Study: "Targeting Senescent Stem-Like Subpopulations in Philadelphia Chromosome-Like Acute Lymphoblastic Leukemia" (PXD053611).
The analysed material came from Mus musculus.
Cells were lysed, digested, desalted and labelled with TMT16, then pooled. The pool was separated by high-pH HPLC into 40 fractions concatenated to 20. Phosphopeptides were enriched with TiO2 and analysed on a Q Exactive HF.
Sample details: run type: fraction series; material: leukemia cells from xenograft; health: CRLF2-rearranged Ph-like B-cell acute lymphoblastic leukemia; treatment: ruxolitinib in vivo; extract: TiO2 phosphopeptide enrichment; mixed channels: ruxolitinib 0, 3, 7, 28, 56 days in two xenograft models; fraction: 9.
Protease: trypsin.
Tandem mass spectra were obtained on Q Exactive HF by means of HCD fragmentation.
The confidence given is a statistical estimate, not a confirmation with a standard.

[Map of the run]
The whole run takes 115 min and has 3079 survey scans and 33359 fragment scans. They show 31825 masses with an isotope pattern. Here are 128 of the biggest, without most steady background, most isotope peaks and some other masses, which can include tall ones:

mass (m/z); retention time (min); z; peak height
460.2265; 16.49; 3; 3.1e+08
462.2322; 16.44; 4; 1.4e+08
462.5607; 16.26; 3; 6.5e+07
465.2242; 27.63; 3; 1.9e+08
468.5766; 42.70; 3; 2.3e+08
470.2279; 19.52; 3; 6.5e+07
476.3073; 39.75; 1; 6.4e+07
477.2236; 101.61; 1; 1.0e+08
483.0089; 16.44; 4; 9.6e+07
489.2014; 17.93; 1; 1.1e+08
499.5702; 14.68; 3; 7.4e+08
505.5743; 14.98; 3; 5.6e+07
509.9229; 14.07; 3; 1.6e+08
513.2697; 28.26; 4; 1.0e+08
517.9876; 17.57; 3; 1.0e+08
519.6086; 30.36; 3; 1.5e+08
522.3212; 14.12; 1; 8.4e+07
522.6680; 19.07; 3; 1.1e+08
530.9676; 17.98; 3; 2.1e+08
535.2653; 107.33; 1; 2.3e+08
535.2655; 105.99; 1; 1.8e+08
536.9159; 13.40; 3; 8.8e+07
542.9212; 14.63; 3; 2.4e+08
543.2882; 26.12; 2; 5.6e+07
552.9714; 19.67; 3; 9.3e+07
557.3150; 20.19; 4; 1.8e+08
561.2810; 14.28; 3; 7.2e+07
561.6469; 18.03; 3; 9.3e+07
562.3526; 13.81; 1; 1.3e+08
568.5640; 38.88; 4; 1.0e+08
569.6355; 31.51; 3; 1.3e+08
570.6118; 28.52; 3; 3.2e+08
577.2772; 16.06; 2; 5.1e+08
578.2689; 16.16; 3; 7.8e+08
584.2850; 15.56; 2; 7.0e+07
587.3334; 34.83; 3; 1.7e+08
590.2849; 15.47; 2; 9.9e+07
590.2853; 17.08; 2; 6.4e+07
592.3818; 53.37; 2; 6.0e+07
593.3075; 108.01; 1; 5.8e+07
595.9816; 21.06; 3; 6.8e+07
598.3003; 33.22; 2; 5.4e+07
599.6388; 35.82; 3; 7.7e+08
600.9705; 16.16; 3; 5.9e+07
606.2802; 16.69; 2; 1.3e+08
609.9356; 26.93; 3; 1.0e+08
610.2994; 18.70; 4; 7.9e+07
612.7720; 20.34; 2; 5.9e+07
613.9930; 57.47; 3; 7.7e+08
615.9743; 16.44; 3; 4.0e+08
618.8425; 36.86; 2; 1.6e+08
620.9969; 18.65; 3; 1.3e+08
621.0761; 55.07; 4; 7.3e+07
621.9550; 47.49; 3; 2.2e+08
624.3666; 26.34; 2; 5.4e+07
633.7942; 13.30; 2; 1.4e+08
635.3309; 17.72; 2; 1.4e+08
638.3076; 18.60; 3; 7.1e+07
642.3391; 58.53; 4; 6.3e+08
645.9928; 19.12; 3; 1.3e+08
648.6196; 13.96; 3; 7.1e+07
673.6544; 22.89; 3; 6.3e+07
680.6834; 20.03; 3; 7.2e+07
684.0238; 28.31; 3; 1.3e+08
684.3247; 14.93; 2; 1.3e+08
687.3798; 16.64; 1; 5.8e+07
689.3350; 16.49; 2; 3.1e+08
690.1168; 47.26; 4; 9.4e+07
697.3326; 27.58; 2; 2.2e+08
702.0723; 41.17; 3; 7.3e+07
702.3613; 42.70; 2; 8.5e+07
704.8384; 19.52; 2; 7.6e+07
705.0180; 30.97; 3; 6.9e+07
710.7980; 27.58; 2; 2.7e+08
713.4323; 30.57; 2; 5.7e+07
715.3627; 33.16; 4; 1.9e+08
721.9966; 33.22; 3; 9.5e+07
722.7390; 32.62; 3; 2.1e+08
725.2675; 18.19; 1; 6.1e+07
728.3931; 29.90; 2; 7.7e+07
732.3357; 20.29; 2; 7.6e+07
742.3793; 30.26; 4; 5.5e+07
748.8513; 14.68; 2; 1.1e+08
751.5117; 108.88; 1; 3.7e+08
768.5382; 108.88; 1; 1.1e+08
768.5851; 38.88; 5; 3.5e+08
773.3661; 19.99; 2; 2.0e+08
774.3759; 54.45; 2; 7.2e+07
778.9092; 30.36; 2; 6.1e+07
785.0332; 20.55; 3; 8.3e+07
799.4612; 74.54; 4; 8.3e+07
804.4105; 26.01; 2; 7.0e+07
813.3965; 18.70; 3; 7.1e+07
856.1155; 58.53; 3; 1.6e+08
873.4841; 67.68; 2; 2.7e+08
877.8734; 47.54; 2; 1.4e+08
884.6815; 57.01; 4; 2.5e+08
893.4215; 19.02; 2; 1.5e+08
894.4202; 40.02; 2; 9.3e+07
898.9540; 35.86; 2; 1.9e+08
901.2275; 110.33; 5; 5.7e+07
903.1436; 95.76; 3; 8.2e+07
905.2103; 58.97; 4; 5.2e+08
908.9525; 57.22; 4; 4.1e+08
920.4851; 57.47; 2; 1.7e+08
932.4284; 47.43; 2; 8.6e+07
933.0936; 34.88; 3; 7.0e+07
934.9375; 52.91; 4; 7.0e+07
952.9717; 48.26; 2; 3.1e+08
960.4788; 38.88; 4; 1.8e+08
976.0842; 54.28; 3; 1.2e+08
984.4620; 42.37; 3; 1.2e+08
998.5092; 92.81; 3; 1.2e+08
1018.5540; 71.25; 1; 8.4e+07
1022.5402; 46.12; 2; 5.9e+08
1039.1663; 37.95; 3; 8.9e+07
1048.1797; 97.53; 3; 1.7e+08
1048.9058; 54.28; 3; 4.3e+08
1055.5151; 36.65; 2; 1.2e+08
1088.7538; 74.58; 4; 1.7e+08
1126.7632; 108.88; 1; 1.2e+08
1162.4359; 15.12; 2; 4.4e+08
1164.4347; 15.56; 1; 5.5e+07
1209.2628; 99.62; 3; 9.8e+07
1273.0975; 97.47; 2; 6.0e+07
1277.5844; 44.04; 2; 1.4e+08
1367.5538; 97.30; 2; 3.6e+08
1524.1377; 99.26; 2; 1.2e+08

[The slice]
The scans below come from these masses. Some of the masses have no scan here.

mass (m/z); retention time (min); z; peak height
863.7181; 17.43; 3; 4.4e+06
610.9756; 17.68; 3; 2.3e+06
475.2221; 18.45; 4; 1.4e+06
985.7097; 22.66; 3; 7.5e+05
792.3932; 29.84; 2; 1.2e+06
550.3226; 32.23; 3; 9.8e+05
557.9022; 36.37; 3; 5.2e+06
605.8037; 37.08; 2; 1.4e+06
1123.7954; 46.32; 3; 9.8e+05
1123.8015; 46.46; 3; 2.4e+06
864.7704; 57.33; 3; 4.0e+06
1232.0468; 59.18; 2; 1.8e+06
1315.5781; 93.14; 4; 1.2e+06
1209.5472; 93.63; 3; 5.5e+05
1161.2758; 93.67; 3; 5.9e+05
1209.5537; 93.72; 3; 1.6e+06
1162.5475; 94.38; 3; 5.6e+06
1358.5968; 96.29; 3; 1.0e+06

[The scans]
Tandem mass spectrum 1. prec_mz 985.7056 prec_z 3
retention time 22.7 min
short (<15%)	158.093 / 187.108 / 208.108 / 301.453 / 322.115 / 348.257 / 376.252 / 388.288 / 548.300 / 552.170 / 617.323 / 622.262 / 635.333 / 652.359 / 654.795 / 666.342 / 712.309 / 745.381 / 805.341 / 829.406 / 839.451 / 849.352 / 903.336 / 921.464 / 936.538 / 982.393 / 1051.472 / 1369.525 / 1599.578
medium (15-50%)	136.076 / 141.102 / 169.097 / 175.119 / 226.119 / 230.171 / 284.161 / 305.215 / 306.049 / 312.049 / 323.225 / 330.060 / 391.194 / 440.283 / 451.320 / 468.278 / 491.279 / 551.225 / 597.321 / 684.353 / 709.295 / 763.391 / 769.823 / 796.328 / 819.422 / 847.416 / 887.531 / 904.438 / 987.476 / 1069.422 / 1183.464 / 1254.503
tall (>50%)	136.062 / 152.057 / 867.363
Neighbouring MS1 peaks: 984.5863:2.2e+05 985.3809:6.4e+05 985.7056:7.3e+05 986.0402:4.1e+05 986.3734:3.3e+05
Putative IDs: {"[+304.2071]-YESYGM[+15.9949]HS[+79.9663]DDDANSDASSAC[+58.0055]SER": "30%", "[+304.2071]-YESYGM[+15.9949]HSDDDANS[+79.9663]DASSAC[+58.0055]SER": "25%", "[+304.2071]-YESYGM[+15.9949]HSDDDANSDAS[+79.9663]SAC[+58.0055]SER": "20%", "[+304.2071]-YESYGM[+15.9949]HSDDDANSDASS[+79.9663]AC[+58.0055]SER": "10%"}
Localization is not certain.
Peak labels, taking the likeliest candidate: y1 +R 175.119; y3 +SE 391.194; b1 +[+304.2071]-Y 468.278; b2 +E 597.321; b3 +S 684.353; b4 +Y 847.416; b5 +G 904.438; b6 +M[+15.9949] 1051.472; y1-NH3 158.093; b3-H2O 666.342; b4-H2O 829.406; b6-CH4SO 987.476; a1 440.283; a4 819.422; Y immonium 136.076; intact tag 305.215

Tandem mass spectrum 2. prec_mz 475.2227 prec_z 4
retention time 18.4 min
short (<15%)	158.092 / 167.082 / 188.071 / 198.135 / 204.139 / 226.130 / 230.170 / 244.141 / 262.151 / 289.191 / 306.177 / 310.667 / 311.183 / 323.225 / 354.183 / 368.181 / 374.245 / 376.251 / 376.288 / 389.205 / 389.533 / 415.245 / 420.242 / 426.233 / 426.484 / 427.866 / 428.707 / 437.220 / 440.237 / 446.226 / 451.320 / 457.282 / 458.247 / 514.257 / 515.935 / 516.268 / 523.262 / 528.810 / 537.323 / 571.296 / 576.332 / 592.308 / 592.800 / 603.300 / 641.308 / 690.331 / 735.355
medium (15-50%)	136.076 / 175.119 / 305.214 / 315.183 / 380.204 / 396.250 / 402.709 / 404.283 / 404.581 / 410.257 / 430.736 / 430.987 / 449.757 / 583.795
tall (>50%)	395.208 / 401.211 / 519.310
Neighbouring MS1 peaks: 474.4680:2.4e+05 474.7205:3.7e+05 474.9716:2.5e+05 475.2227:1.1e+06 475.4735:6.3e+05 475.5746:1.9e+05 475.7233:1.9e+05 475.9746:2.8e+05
Putative IDs: {"(tmtpro)-VDGPRS(ph)PS(ph)YGRSR": "55%", "(tmtpro)-VDGPRS(ph)PSYGRS(ph)R": "40%"}
Localization is not certain.
Peak labels, taking the likeliest candidate: y1 +R 175.119; y2 +S 262.151; b1 +(tmtpro)-V 404.283; b2 +D 519.310; b3 +G 576.332; b5 2+ +PR 415.245; y1-NH3 158.092; y2-H2O 244.141; y4-NH3 458.247; y5-H2O 2+ 310.667; y6-H3PO4 2+ 354.183; y7-H3PO4 2+ 402.709; b6-H3PO4 2+ 449.757; a1 376.288; int GPR 311.183; Y immonium 136.076; intact tag 305.214

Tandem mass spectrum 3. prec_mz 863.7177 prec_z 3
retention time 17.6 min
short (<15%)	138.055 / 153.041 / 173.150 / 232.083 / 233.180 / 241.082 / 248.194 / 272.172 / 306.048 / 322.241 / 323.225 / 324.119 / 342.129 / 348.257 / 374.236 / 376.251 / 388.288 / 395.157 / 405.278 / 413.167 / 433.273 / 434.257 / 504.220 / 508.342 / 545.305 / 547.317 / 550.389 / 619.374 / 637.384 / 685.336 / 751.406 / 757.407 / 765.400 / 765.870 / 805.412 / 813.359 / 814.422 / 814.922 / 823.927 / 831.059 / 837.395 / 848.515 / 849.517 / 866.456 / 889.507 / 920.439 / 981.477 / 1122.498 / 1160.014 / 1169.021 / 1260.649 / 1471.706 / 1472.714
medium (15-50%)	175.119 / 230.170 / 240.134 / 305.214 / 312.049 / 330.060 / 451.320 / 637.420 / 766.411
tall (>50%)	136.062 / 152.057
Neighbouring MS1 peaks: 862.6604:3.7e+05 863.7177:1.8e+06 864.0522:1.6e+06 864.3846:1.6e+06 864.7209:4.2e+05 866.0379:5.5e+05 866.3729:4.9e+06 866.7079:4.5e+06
Putative IDs: {"(tmtpro)-QNGSNDSDRYS(ph)DNDEGK(tmtpro)": "90%", "(tmtpro)-QNGSNDSDRY(ph)SDNDEGK(tmtpro)": "5%"}
Localization is not certain.
Peak labels, taking the likeliest candidate: y1 +K(tmtpro) 451.320; y2 +G 508.342; y3 +E 637.384; y5 +ND 866.456; y6 +D 981.477; b1 +(tmtpro)-Q 433.273; b2 +N 547.317; b5 +GSN 805.412; b6 +D 920.439; b8 +SD 1122.498; y3-H2O 619.374; y9-H3PO4 2+ 685.336; b12-H3PO4 2+ 813.359; a1 405.278; precursor-H3PO4 3+ 831.059; intact tag 305.214

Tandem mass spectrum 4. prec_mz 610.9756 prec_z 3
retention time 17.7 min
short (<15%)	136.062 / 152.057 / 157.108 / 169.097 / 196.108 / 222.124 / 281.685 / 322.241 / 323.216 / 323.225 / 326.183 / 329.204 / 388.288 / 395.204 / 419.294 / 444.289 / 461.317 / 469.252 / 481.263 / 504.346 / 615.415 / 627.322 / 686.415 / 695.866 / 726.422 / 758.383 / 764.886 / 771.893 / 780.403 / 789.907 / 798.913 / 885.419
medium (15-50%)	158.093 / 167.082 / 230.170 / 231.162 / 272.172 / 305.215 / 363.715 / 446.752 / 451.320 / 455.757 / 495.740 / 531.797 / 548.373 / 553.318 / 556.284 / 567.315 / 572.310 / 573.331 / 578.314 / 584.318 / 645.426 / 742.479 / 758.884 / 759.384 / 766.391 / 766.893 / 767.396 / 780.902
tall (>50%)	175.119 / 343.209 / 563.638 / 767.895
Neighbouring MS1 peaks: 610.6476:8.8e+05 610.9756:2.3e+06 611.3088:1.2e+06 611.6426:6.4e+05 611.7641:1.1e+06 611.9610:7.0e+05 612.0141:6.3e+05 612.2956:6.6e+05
Putative IDs: {"(tmtpro)-RELTGSNASTS(ph)PAR": "75%", "(tmtpro)-RELTGSNAS(ph)TSPAR": "10%"}
Localization is not certain.
Peak labels, taking the likeliest candidate: y1 +R 175.119; y3 +PA 343.209; b1 +(tmtpro)-R 461.317; b1 2+ 231.162; b7 2+ 531.797; b8 2+ +A 567.315; y1-H2O 157.108; y1-NH3 158.093; y3-NH3 326.183; b2-NH3 573.331; b3-NH3 686.415; b11-H3PO4 2+ 695.866; precursor-H3PO4 3+ 578.314; intact tag 305.215

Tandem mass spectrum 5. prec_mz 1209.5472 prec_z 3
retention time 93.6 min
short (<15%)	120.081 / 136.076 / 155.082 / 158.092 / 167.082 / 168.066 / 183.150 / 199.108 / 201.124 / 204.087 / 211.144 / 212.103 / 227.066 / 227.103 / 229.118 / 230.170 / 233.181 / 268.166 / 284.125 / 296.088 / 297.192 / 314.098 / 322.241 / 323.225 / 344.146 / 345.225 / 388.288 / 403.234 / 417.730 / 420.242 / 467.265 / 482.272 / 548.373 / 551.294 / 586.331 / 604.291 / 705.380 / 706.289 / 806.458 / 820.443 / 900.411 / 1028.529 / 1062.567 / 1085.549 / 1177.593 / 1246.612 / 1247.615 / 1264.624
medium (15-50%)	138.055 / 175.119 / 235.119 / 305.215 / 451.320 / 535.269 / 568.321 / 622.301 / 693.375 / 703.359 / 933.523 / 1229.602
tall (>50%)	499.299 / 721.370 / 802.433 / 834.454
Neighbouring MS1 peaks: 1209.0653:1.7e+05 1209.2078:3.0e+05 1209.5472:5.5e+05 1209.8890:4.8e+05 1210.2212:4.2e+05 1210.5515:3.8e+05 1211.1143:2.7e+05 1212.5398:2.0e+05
Putative IDs: {"[+304.2071]-DDSVIVEDSLSEPLGYC[+58.0055]DGSGPEPHS[+79.9663]PGGIR": "90%"}
Peak labels: y1 +R 175.119; y3 +GI 345.225; y5 +PG 499.299; y8 +PHS[+79.9663] 900.411; b1 +[+304.2071]-D 420.242; b2 +D 535.269; b3 +S 622.301; b4 +V 721.370; b5 +I 834.454; b6 +V 933.523; b7 +E 1062.567; b8 +D 1177.593; b9 +S 1264.624; y1-NH3 158.092; y5-NH3 482.272; y6-H3PO4 568.321; y7-H3PO4 705.380; y8-H3PO4 802.433; y10-H3PO4 1028.529; y11-H3PO4 1085.549; y13-H3PO4 1229.602; b3-H2O 604.291; b4-H2O 703.359; b9-H2O 1246.612; a4 693.375; a5 806.458; int GP 155.082; int PL-CO 183.150; int EP-CO 199.108; int SL 201.124; int PL 211.144; int PGG 212.103; int EP 227.103; int VE 229.118; int PH 235.119; int PLG 268.166; int GPE 284.125; int VED 344.146; Y immonium 136.076; intact tag 305.215; b9-H2O M+1 1247.615

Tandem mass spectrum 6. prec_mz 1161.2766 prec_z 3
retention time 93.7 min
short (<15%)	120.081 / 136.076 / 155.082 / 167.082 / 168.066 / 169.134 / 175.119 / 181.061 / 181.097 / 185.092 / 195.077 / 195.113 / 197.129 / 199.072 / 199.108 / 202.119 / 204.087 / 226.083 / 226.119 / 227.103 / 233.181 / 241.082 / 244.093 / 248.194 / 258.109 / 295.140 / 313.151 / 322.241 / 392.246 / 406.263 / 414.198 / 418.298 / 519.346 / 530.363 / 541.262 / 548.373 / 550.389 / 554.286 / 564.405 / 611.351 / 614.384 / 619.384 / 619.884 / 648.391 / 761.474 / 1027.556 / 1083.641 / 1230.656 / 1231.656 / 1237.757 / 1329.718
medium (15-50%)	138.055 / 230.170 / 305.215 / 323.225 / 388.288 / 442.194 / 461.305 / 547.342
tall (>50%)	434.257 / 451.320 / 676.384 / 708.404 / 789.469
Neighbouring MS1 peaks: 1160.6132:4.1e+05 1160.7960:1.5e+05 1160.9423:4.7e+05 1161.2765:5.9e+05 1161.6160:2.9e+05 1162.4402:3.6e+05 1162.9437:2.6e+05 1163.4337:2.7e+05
Putative IDs: {"[+304.2071]-ELELPSQEVPSFQGTES[+79.9663]PK[+304.2071]PC[+58.0055]K[+304.2071] with an M+1 precursor": "55%", "[+304.2071]-ELELPSQEVPS[+79.9663]FQGTESPK[+304.2071]PC[+58.0055]K[+304.2071] with an M+1 precursor": "10%", "[+304.2071]-ELELPSQEVPSFQGT[+79.9663]ESPK[+304.2071]PC[+58.0055]K[+304.2071] with an M+1 precursor": "10%"}
Localization is not certain.
Peak labels, taking the likeliest candidate: y1 +K[+304.2071] 451.320; b1 +[+304.2071]-E 434.257; b2 +L 547.342; b3 +E 676.384; b4 +L 789.469; b8 1230.656; b9 +V 1329.718; y13-H3PO4 2+ 1027.556; a1 406.263; a2 519.346; a3 648.391; a4 761.474; int PS-H2O 167.082; int VP-CO 169.134; int PS 185.092; int VP 197.129; int QE 258.109; int PSQ-H2O 295.140; int PSQ 313.151; int PSQE 442.194; int PK[+304.2071] 530.363; int PSQEV 541.262; F immonium 120.081; intact tag 305.215; b8 M+1 1231.656

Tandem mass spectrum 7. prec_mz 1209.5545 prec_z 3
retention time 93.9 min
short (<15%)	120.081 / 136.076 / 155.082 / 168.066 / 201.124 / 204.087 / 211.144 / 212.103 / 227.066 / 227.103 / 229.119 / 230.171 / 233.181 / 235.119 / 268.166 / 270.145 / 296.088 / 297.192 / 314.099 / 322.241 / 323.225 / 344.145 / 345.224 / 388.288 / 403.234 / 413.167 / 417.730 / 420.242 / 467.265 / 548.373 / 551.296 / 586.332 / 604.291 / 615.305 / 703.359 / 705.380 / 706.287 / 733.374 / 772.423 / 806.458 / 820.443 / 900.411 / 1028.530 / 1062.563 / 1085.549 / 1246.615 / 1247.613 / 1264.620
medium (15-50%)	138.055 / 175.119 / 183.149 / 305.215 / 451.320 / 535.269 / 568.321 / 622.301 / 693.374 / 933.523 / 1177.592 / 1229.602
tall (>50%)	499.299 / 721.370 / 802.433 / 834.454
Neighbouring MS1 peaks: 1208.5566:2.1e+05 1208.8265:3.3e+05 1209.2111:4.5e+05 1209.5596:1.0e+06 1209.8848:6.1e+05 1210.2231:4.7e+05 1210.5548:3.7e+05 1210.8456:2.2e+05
The same precursor as scan 5 and at about the same time. Recurring here: that scan's b6, b7, b8, b9, y1, y3, y5 and y8.
Putative IDs: {"[+304.2071]-DDSVIVEDSLSEPLGYC[+58.0055]DGSGPEPHS[+79.9663]PGGIR": "90%"}
Peak labels: y1 +R 175.119; y3 +GI 345.224; y5 +PG 499.299; y8 +PHS[+79.9663] 900.411; b1 +[+304.2071]-D 420.242; b2 +D 535.269; b3 +S 622.301; b4 +V 721.370; b5 +I 834.454; b6 +V 933.523; b7 +E 1062.563; b8 +D 1177.592; b9 +S 1264.620; y6-H3PO4 568.321; y7-H3PO4 705.380; y8-H3PO4 802.433; y10-H3PO4 1028.530; y11-H3PO4 1085.549; y13-H3PO4 1229.602; y13-H3PO4 2+ 615.305; b3-H2O 604.291; b4-H2O 703.359; b9-H2O 1246.615; a4 693.374; a5 806.458; int GP 155.082; int PL-CO 183.149; int SL 201.124; int PL 211.144; int PGG 212.103; int EP 227.103; int VE 229.119; int PH 235.119; int PLG 268.166; int VED 344.145; Y immonium 136.076; intact tag 305.215; b9-H2O M+1 1247.613

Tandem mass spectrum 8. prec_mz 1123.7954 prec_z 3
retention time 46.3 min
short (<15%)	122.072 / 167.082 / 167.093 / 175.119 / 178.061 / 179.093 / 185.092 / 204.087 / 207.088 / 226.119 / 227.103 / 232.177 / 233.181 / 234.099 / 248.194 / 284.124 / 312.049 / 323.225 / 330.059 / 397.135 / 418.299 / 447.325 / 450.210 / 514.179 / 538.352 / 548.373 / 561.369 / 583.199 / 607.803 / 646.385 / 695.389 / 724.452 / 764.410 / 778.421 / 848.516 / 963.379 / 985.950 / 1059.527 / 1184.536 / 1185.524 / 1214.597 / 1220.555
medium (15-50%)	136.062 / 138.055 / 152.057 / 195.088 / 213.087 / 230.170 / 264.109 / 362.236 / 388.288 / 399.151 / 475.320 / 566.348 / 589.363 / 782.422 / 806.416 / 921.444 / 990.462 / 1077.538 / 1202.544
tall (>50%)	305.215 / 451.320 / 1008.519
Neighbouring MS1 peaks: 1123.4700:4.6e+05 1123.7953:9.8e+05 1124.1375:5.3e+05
Putative IDs: {"[+304.2071]-GLNGC[+58.0055]DS[+79.9663]PDPDADDSVGHS[+79.9663]PESEDK[+304.2071]": "90%"}
Peak labels: y1 +K[+304.2071] 451.320; y2 +D 566.348; y3 +E 695.389; y4 +S 782.422; y6 +PE 1008.519; b1 +[+304.2071]-G 362.236; b2 +L 475.320; b3 +N 589.363; b4 +G 646.385; y4-H2O 764.410; y7-H3PO4 1077.538; y8-H3PO4 1214.597; y8-H3PO4 2+ 607.803; y16-H3PO4 2+ 985.950; a2 447.325; a3 561.369; int PDA 284.124; int DPDA 399.151; int PDADD 514.179; intact tag 305.215

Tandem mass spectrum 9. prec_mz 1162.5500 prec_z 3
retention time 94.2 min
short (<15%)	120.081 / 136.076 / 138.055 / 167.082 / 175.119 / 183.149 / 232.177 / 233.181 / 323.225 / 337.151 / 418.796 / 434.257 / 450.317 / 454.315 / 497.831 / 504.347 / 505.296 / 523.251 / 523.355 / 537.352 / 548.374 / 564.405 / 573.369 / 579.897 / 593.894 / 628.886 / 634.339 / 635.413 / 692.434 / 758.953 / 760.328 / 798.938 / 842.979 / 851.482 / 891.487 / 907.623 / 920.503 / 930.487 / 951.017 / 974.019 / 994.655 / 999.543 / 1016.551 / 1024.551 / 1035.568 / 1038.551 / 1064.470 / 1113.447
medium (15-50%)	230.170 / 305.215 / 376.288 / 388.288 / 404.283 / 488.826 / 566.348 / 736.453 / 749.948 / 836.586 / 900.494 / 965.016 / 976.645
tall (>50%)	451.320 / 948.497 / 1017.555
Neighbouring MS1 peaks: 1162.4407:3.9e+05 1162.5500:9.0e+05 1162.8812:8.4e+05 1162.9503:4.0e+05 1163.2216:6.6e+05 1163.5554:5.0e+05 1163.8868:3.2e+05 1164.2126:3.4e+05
Putative IDs: {"(tmtpro)-VK(tmtpro)AS(ph)PIT(ph)NDGEDEFVPS(ph)DGLDK(tmtpro)": "95%"}
Peak labels: y1 +K(tmtpro) 451.320; y2 +D 566.348; y4 +GL 736.453; y5 +D 851.482; b1 +(tmtpro)-V 404.283; b2 +K(tmtpro) 836.586; b2 2+ 418.796; b3 +A 907.623; b3 2+ 454.315; y6-H3PO4 920.503; y7-H3PO4 1017.555; b4-H3PO4 976.645; b4-H3PO4 2+ 488.826; b5-H3PO4 2+ 537.352; b6-H3PO4 2+ 593.894; b9-H3PO4 2+ 798.938; a1 376.288; int K(tmtpro)A 504.347; F immonium 120.081; intact tag 305.215

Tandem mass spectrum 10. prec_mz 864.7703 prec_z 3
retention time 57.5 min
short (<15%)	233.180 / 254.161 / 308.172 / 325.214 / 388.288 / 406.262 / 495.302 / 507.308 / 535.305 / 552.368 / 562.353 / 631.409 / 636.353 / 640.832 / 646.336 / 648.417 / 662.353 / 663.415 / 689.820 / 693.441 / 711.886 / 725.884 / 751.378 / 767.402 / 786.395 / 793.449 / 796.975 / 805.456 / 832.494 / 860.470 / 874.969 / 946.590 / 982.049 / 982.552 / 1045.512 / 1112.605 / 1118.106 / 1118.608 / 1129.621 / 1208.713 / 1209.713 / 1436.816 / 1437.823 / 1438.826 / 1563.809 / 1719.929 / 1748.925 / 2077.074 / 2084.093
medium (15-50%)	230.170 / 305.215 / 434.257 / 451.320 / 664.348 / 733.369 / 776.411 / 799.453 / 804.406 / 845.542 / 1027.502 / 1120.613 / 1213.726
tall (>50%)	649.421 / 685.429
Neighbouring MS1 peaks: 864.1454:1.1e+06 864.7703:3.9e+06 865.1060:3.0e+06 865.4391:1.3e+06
Putative IDs: {"(tmtpro)-ETES(ph)APGS(ph)PRAVTPVPTK(tmtpro)": "99%"}
Peak labels: y1 +K(tmtpro) 451.320; y2 +T 552.368; y3 +P 649.421; y3 2+ 325.214; y5 +PV 845.542; y6 +T 946.590; y10 2+ 685.429; b1 +(tmtpro)-E 434.257; b2 +T 535.305; b3 +E 664.348; y3-H2O 631.409; y13-H3PO4 2+ 796.975; y14-H3PO4 2+ 832.494; b3-H2O 646.336; b4-H3PO4 733.369; b5-H3PO4 804.406; b10-H3PO4 2+ 689.820; a1 406.262; a2 507.308; a3 636.353; int PR 254.161; intact tag 305.215

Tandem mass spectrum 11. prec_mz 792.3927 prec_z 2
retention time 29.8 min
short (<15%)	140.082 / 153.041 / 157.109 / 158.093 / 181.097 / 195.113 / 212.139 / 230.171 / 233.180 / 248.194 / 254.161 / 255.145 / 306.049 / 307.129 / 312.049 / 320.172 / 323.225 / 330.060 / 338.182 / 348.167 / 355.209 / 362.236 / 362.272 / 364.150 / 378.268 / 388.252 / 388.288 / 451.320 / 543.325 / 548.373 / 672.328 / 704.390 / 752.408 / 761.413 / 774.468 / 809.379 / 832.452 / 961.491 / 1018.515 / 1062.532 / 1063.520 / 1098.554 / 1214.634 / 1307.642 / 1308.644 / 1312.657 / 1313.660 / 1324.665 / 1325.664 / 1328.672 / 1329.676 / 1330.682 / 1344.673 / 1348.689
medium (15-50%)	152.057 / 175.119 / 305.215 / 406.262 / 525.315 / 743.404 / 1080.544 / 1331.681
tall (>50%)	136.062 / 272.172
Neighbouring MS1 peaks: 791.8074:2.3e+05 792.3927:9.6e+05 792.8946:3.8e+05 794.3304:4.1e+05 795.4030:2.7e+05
Putative IDs: {"(tmtpro)-TPSNGAEGLT(ph)PR": "99%"}
Peak labels: y1 +R 175.119; y2 +P 272.172; b1 +(tmtpro)-T 406.262; b4 +PSN 704.390; b5 +G 761.413; b6 +A 832.452; b7 +E 961.491; b8 +G 1018.515; y1-H2O 157.109; y1-NH3 158.093; y2-H2O 254.161; y2-NH3 255.145; y3-H3PO4 355.209; y5-H3PO4 525.315; y11-H3PO4 1080.544; b10-H3PO4 1214.634; a1 378.268; precursor-H3PO4 2+ 743.404; intact tag 305.215

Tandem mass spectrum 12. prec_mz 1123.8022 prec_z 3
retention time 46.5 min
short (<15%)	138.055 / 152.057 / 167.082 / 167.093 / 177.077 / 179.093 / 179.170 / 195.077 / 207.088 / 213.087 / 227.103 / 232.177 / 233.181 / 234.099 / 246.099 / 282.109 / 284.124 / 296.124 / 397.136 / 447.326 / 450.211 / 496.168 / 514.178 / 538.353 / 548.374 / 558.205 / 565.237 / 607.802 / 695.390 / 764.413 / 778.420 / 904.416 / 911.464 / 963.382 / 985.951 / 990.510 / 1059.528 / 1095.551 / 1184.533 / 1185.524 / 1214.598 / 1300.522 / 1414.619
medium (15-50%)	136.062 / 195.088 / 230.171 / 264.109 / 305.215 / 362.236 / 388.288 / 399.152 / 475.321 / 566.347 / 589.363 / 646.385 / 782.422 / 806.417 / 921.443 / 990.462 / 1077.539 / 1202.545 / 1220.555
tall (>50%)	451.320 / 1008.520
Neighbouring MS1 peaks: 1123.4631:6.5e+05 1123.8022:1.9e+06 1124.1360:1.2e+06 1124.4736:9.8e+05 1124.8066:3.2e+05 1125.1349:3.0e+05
The same precursor as scan 8 and at about the same time. The peaks in common include scan 8's b2, b3, b4, y1, y2, y3, y4 and y6.
Putative IDs: {"[+304.2071]-GLNGC[+58.0055]DS[+79.9663]PDPDADDSVGHS[+79.9663]PESEDK[+304.2071]": "90%"}
Peak labels: y1 +K[+304.2071] 451.320; y2 +D 566.347; y3 +E 695.390; y4 +S 782.422; y5 +E 911.464; y6 +P 1008.520; b1 +[+304.2071]-G 362.236; b2 +L 475.321; b3 +N 589.363; b4 +G 646.385; y4-H2O 764.413; y6-H2O 990.510; y7-H3PO4 1077.539; y8-H3PO4 1214.598; y8-H3PO4 2+ 607.802; y16-H3PO4 2+ 985.951; b6-H2O 904.416; a2 447.326; int GH-CO 167.093; int GH 195.088; int PD 213.087; int PE 227.103; int PDA 284.124; int DPDA 399.152; int PDADD 514.178; int PESED 558.205; intact tag 305.215

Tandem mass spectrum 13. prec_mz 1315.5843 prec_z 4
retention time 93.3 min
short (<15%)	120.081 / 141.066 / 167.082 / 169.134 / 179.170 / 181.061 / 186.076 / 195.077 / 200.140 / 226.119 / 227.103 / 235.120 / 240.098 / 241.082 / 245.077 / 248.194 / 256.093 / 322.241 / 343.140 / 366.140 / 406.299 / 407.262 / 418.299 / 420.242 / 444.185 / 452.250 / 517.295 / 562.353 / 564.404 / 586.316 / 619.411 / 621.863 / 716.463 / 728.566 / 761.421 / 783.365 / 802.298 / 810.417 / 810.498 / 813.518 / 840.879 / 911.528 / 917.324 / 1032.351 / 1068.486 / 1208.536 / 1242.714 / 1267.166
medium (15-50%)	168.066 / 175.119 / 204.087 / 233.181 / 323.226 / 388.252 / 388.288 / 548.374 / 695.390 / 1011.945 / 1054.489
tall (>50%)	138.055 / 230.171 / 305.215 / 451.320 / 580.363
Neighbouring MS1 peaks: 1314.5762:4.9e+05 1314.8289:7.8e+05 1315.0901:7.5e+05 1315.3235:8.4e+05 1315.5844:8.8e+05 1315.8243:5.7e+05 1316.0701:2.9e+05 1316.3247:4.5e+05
Putative IDs: unknown

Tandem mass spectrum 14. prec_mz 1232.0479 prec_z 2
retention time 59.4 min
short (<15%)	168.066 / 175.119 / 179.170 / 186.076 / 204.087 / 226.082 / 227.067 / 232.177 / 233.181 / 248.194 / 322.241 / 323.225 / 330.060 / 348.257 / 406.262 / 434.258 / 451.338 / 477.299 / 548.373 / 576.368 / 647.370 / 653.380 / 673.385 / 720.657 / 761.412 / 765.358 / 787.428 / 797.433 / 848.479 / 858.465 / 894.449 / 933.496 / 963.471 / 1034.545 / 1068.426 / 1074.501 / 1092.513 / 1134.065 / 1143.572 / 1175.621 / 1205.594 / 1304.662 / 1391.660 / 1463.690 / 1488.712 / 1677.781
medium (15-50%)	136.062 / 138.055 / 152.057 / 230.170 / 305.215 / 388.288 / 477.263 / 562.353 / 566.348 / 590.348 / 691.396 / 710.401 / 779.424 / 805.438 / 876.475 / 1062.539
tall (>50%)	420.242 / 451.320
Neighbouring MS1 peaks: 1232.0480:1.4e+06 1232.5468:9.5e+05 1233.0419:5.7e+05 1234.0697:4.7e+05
Putative IDs: {"(tmtpro)-DGLTNAGELES(ph)DS(ph)GSDK(tmtpro)": "99%"}
Peak labels: y1 +K(tmtpro) 451.320; y2 +D 566.348; y3 +S 653.380; y4 +G 710.401; b1 +(tmtpro)-D 420.242; b2 +G 477.263; b3 +L 590.348; b4 +T 691.396; b5 +N 805.438; b6 +A 876.475; b7 +G 933.496; b8 +E 1062.539; b9 +L 1175.621; b10 +E 1304.662; y5-H3PO4 779.424; y6-H3PO4 894.449; b4-H2O 673.385; b5-H2O 787.428; b6-H2O 858.465; b12-H3PO4 1488.712; a3 562.353; a6 848.479; a8 1034.545; intact tag 305.215

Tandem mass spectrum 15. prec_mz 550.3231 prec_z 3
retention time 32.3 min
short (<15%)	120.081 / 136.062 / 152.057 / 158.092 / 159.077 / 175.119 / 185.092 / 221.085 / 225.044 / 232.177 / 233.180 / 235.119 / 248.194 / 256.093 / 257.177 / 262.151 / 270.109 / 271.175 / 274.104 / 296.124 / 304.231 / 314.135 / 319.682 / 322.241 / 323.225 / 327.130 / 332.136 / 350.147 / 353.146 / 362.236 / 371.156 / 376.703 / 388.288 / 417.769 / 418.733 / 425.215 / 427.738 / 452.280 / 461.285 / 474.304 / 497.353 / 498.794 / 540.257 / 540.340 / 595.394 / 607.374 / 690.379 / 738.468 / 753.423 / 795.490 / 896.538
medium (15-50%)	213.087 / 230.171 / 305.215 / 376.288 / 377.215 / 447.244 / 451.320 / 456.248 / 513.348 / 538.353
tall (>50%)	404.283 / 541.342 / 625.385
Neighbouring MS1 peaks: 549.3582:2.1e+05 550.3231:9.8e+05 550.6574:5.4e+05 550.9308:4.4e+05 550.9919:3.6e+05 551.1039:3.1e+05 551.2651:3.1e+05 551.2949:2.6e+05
Putative IDs: {"(tmtpro)-VHPDTGISSK(tmtpro)": "99%"}
Peak labels: y1 +K(tmtpro) 451.320; y2 +S 538.353; y3 +S 625.385; y4 +I 738.468; y5 +G 795.490; y6 +T 896.538; b1 +(tmtpro)-V 404.283; b2 +H 541.342; b2 2+ 271.175; b4 +PD 753.423; b4 2+ 377.215; b5 2+ +T 427.738; b6 2+ +G 456.248; y3-H2O 607.374; b5-H2O 2+ 418.733; b6-H2O 2+ 447.244; a1 376.288; a2 513.348; int TG 159.077; int PD-CO 185.092; int PD 213.087; int HP 235.119; int DTG-H2O 256.093; int DTG 274.104; int PDT-H2O 296.124; int PDT 314.135; int HPD 350.147; int PDTG 371.156; intact tag 305.215

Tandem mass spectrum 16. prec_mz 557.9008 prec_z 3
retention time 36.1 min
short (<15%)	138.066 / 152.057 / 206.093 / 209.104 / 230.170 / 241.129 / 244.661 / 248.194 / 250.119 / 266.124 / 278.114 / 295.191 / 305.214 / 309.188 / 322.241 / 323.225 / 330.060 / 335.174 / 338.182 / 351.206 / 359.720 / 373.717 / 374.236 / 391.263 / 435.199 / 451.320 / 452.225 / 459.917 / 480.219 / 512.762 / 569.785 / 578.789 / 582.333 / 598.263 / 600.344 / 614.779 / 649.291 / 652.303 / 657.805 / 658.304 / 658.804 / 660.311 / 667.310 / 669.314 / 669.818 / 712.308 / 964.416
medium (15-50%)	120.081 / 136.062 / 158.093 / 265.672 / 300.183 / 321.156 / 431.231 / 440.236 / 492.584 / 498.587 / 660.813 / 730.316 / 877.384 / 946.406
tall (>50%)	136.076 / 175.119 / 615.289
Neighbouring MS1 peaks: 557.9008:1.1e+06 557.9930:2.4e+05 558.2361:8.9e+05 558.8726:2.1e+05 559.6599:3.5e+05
Putative IDs: {"(tmtpro)-S(ph)RS(ph)FDYNYR": "99%"}
Peak labels: y1 +R 175.119; y2 +Y 338.182; y3 +N 452.225; y4 +Y 615.289; y5 +D 730.316; y6 +F 877.384; y1-NH3 158.093; y2-NH3 321.156; y3-NH3 435.199; y4-NH3 598.263; y5-H2O 712.308; y7-H3PO4 946.406; b2-H3PO4 2+ 265.672; b5-H3PO4 2+ 480.219; int YN-CO 250.119; int YN 278.114; F immonium 120.081; Y immonium 136.076; intact tag 305.214

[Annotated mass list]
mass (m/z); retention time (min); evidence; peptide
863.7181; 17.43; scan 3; (tmtpro)-QNGSNDSDRYS(ph)DNDEGK(tmtpro) (site uncertain)
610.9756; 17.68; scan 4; (tmtpro)-RELTGSNASTS(ph)PAR (site uncertain)
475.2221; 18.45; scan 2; (tmtpro)-VDGPRS(ph)PS(ph)YGRSR (site uncertain)
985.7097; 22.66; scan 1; [+304.2071]-YESYGM[+15.9949]HS[+79.9663]DDDANSDASSAC[+58.0055]SER (site uncertain)
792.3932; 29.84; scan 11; (tmtpro)-TPSNGAEGLT(ph)PR
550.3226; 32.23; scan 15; (tmtpro)-VHPDTGISSK(tmtpro)
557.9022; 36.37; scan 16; (tmtpro)-S(ph)RS(ph)FDYNYR
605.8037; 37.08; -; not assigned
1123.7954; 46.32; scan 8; [+304.2071]-GLNGC[+58.0055]DS[+79.9663]PDPDADDSVGHS[+79.9663]PESEDK[+304.2071]
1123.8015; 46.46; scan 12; [+304.2071]-GLNGC[+58.0055]DS[+79.9663]PDPDADDSVGHS[+79.9663]PESEDK[+304.2071]
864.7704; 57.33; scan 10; (tmtpro)-ETES(ph)APGS(ph)PRAVTPVPTK(tmtpro)
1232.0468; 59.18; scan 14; (tmtpro)-DGLTNAGELES(ph)DS(ph)GSDK(tmtpro)
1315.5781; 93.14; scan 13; not assigned
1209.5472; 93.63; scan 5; [+304.2071]-DDSVIVEDSLSEPLGYC[+58.0055]DGSGPEPHS[+79.9663]PGGIR
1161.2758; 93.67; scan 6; [+304.2071]-ELELPSQEVPSFQGTES[+79.9663]PK[+304.2071]PC[+58.0055]K[+304.2071] with an M+1 precursor (uncertain)
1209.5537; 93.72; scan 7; [+304.2071]-DDSVIVEDSLSEPLGYC[+58.0055]DGSGPEPHS[+79.9663]PGGIR
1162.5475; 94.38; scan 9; (tmtpro)-VK(tmtpro)AS(ph)PIT(ph)NDGEDEFVPS(ph)DGLDK(tmtpro)
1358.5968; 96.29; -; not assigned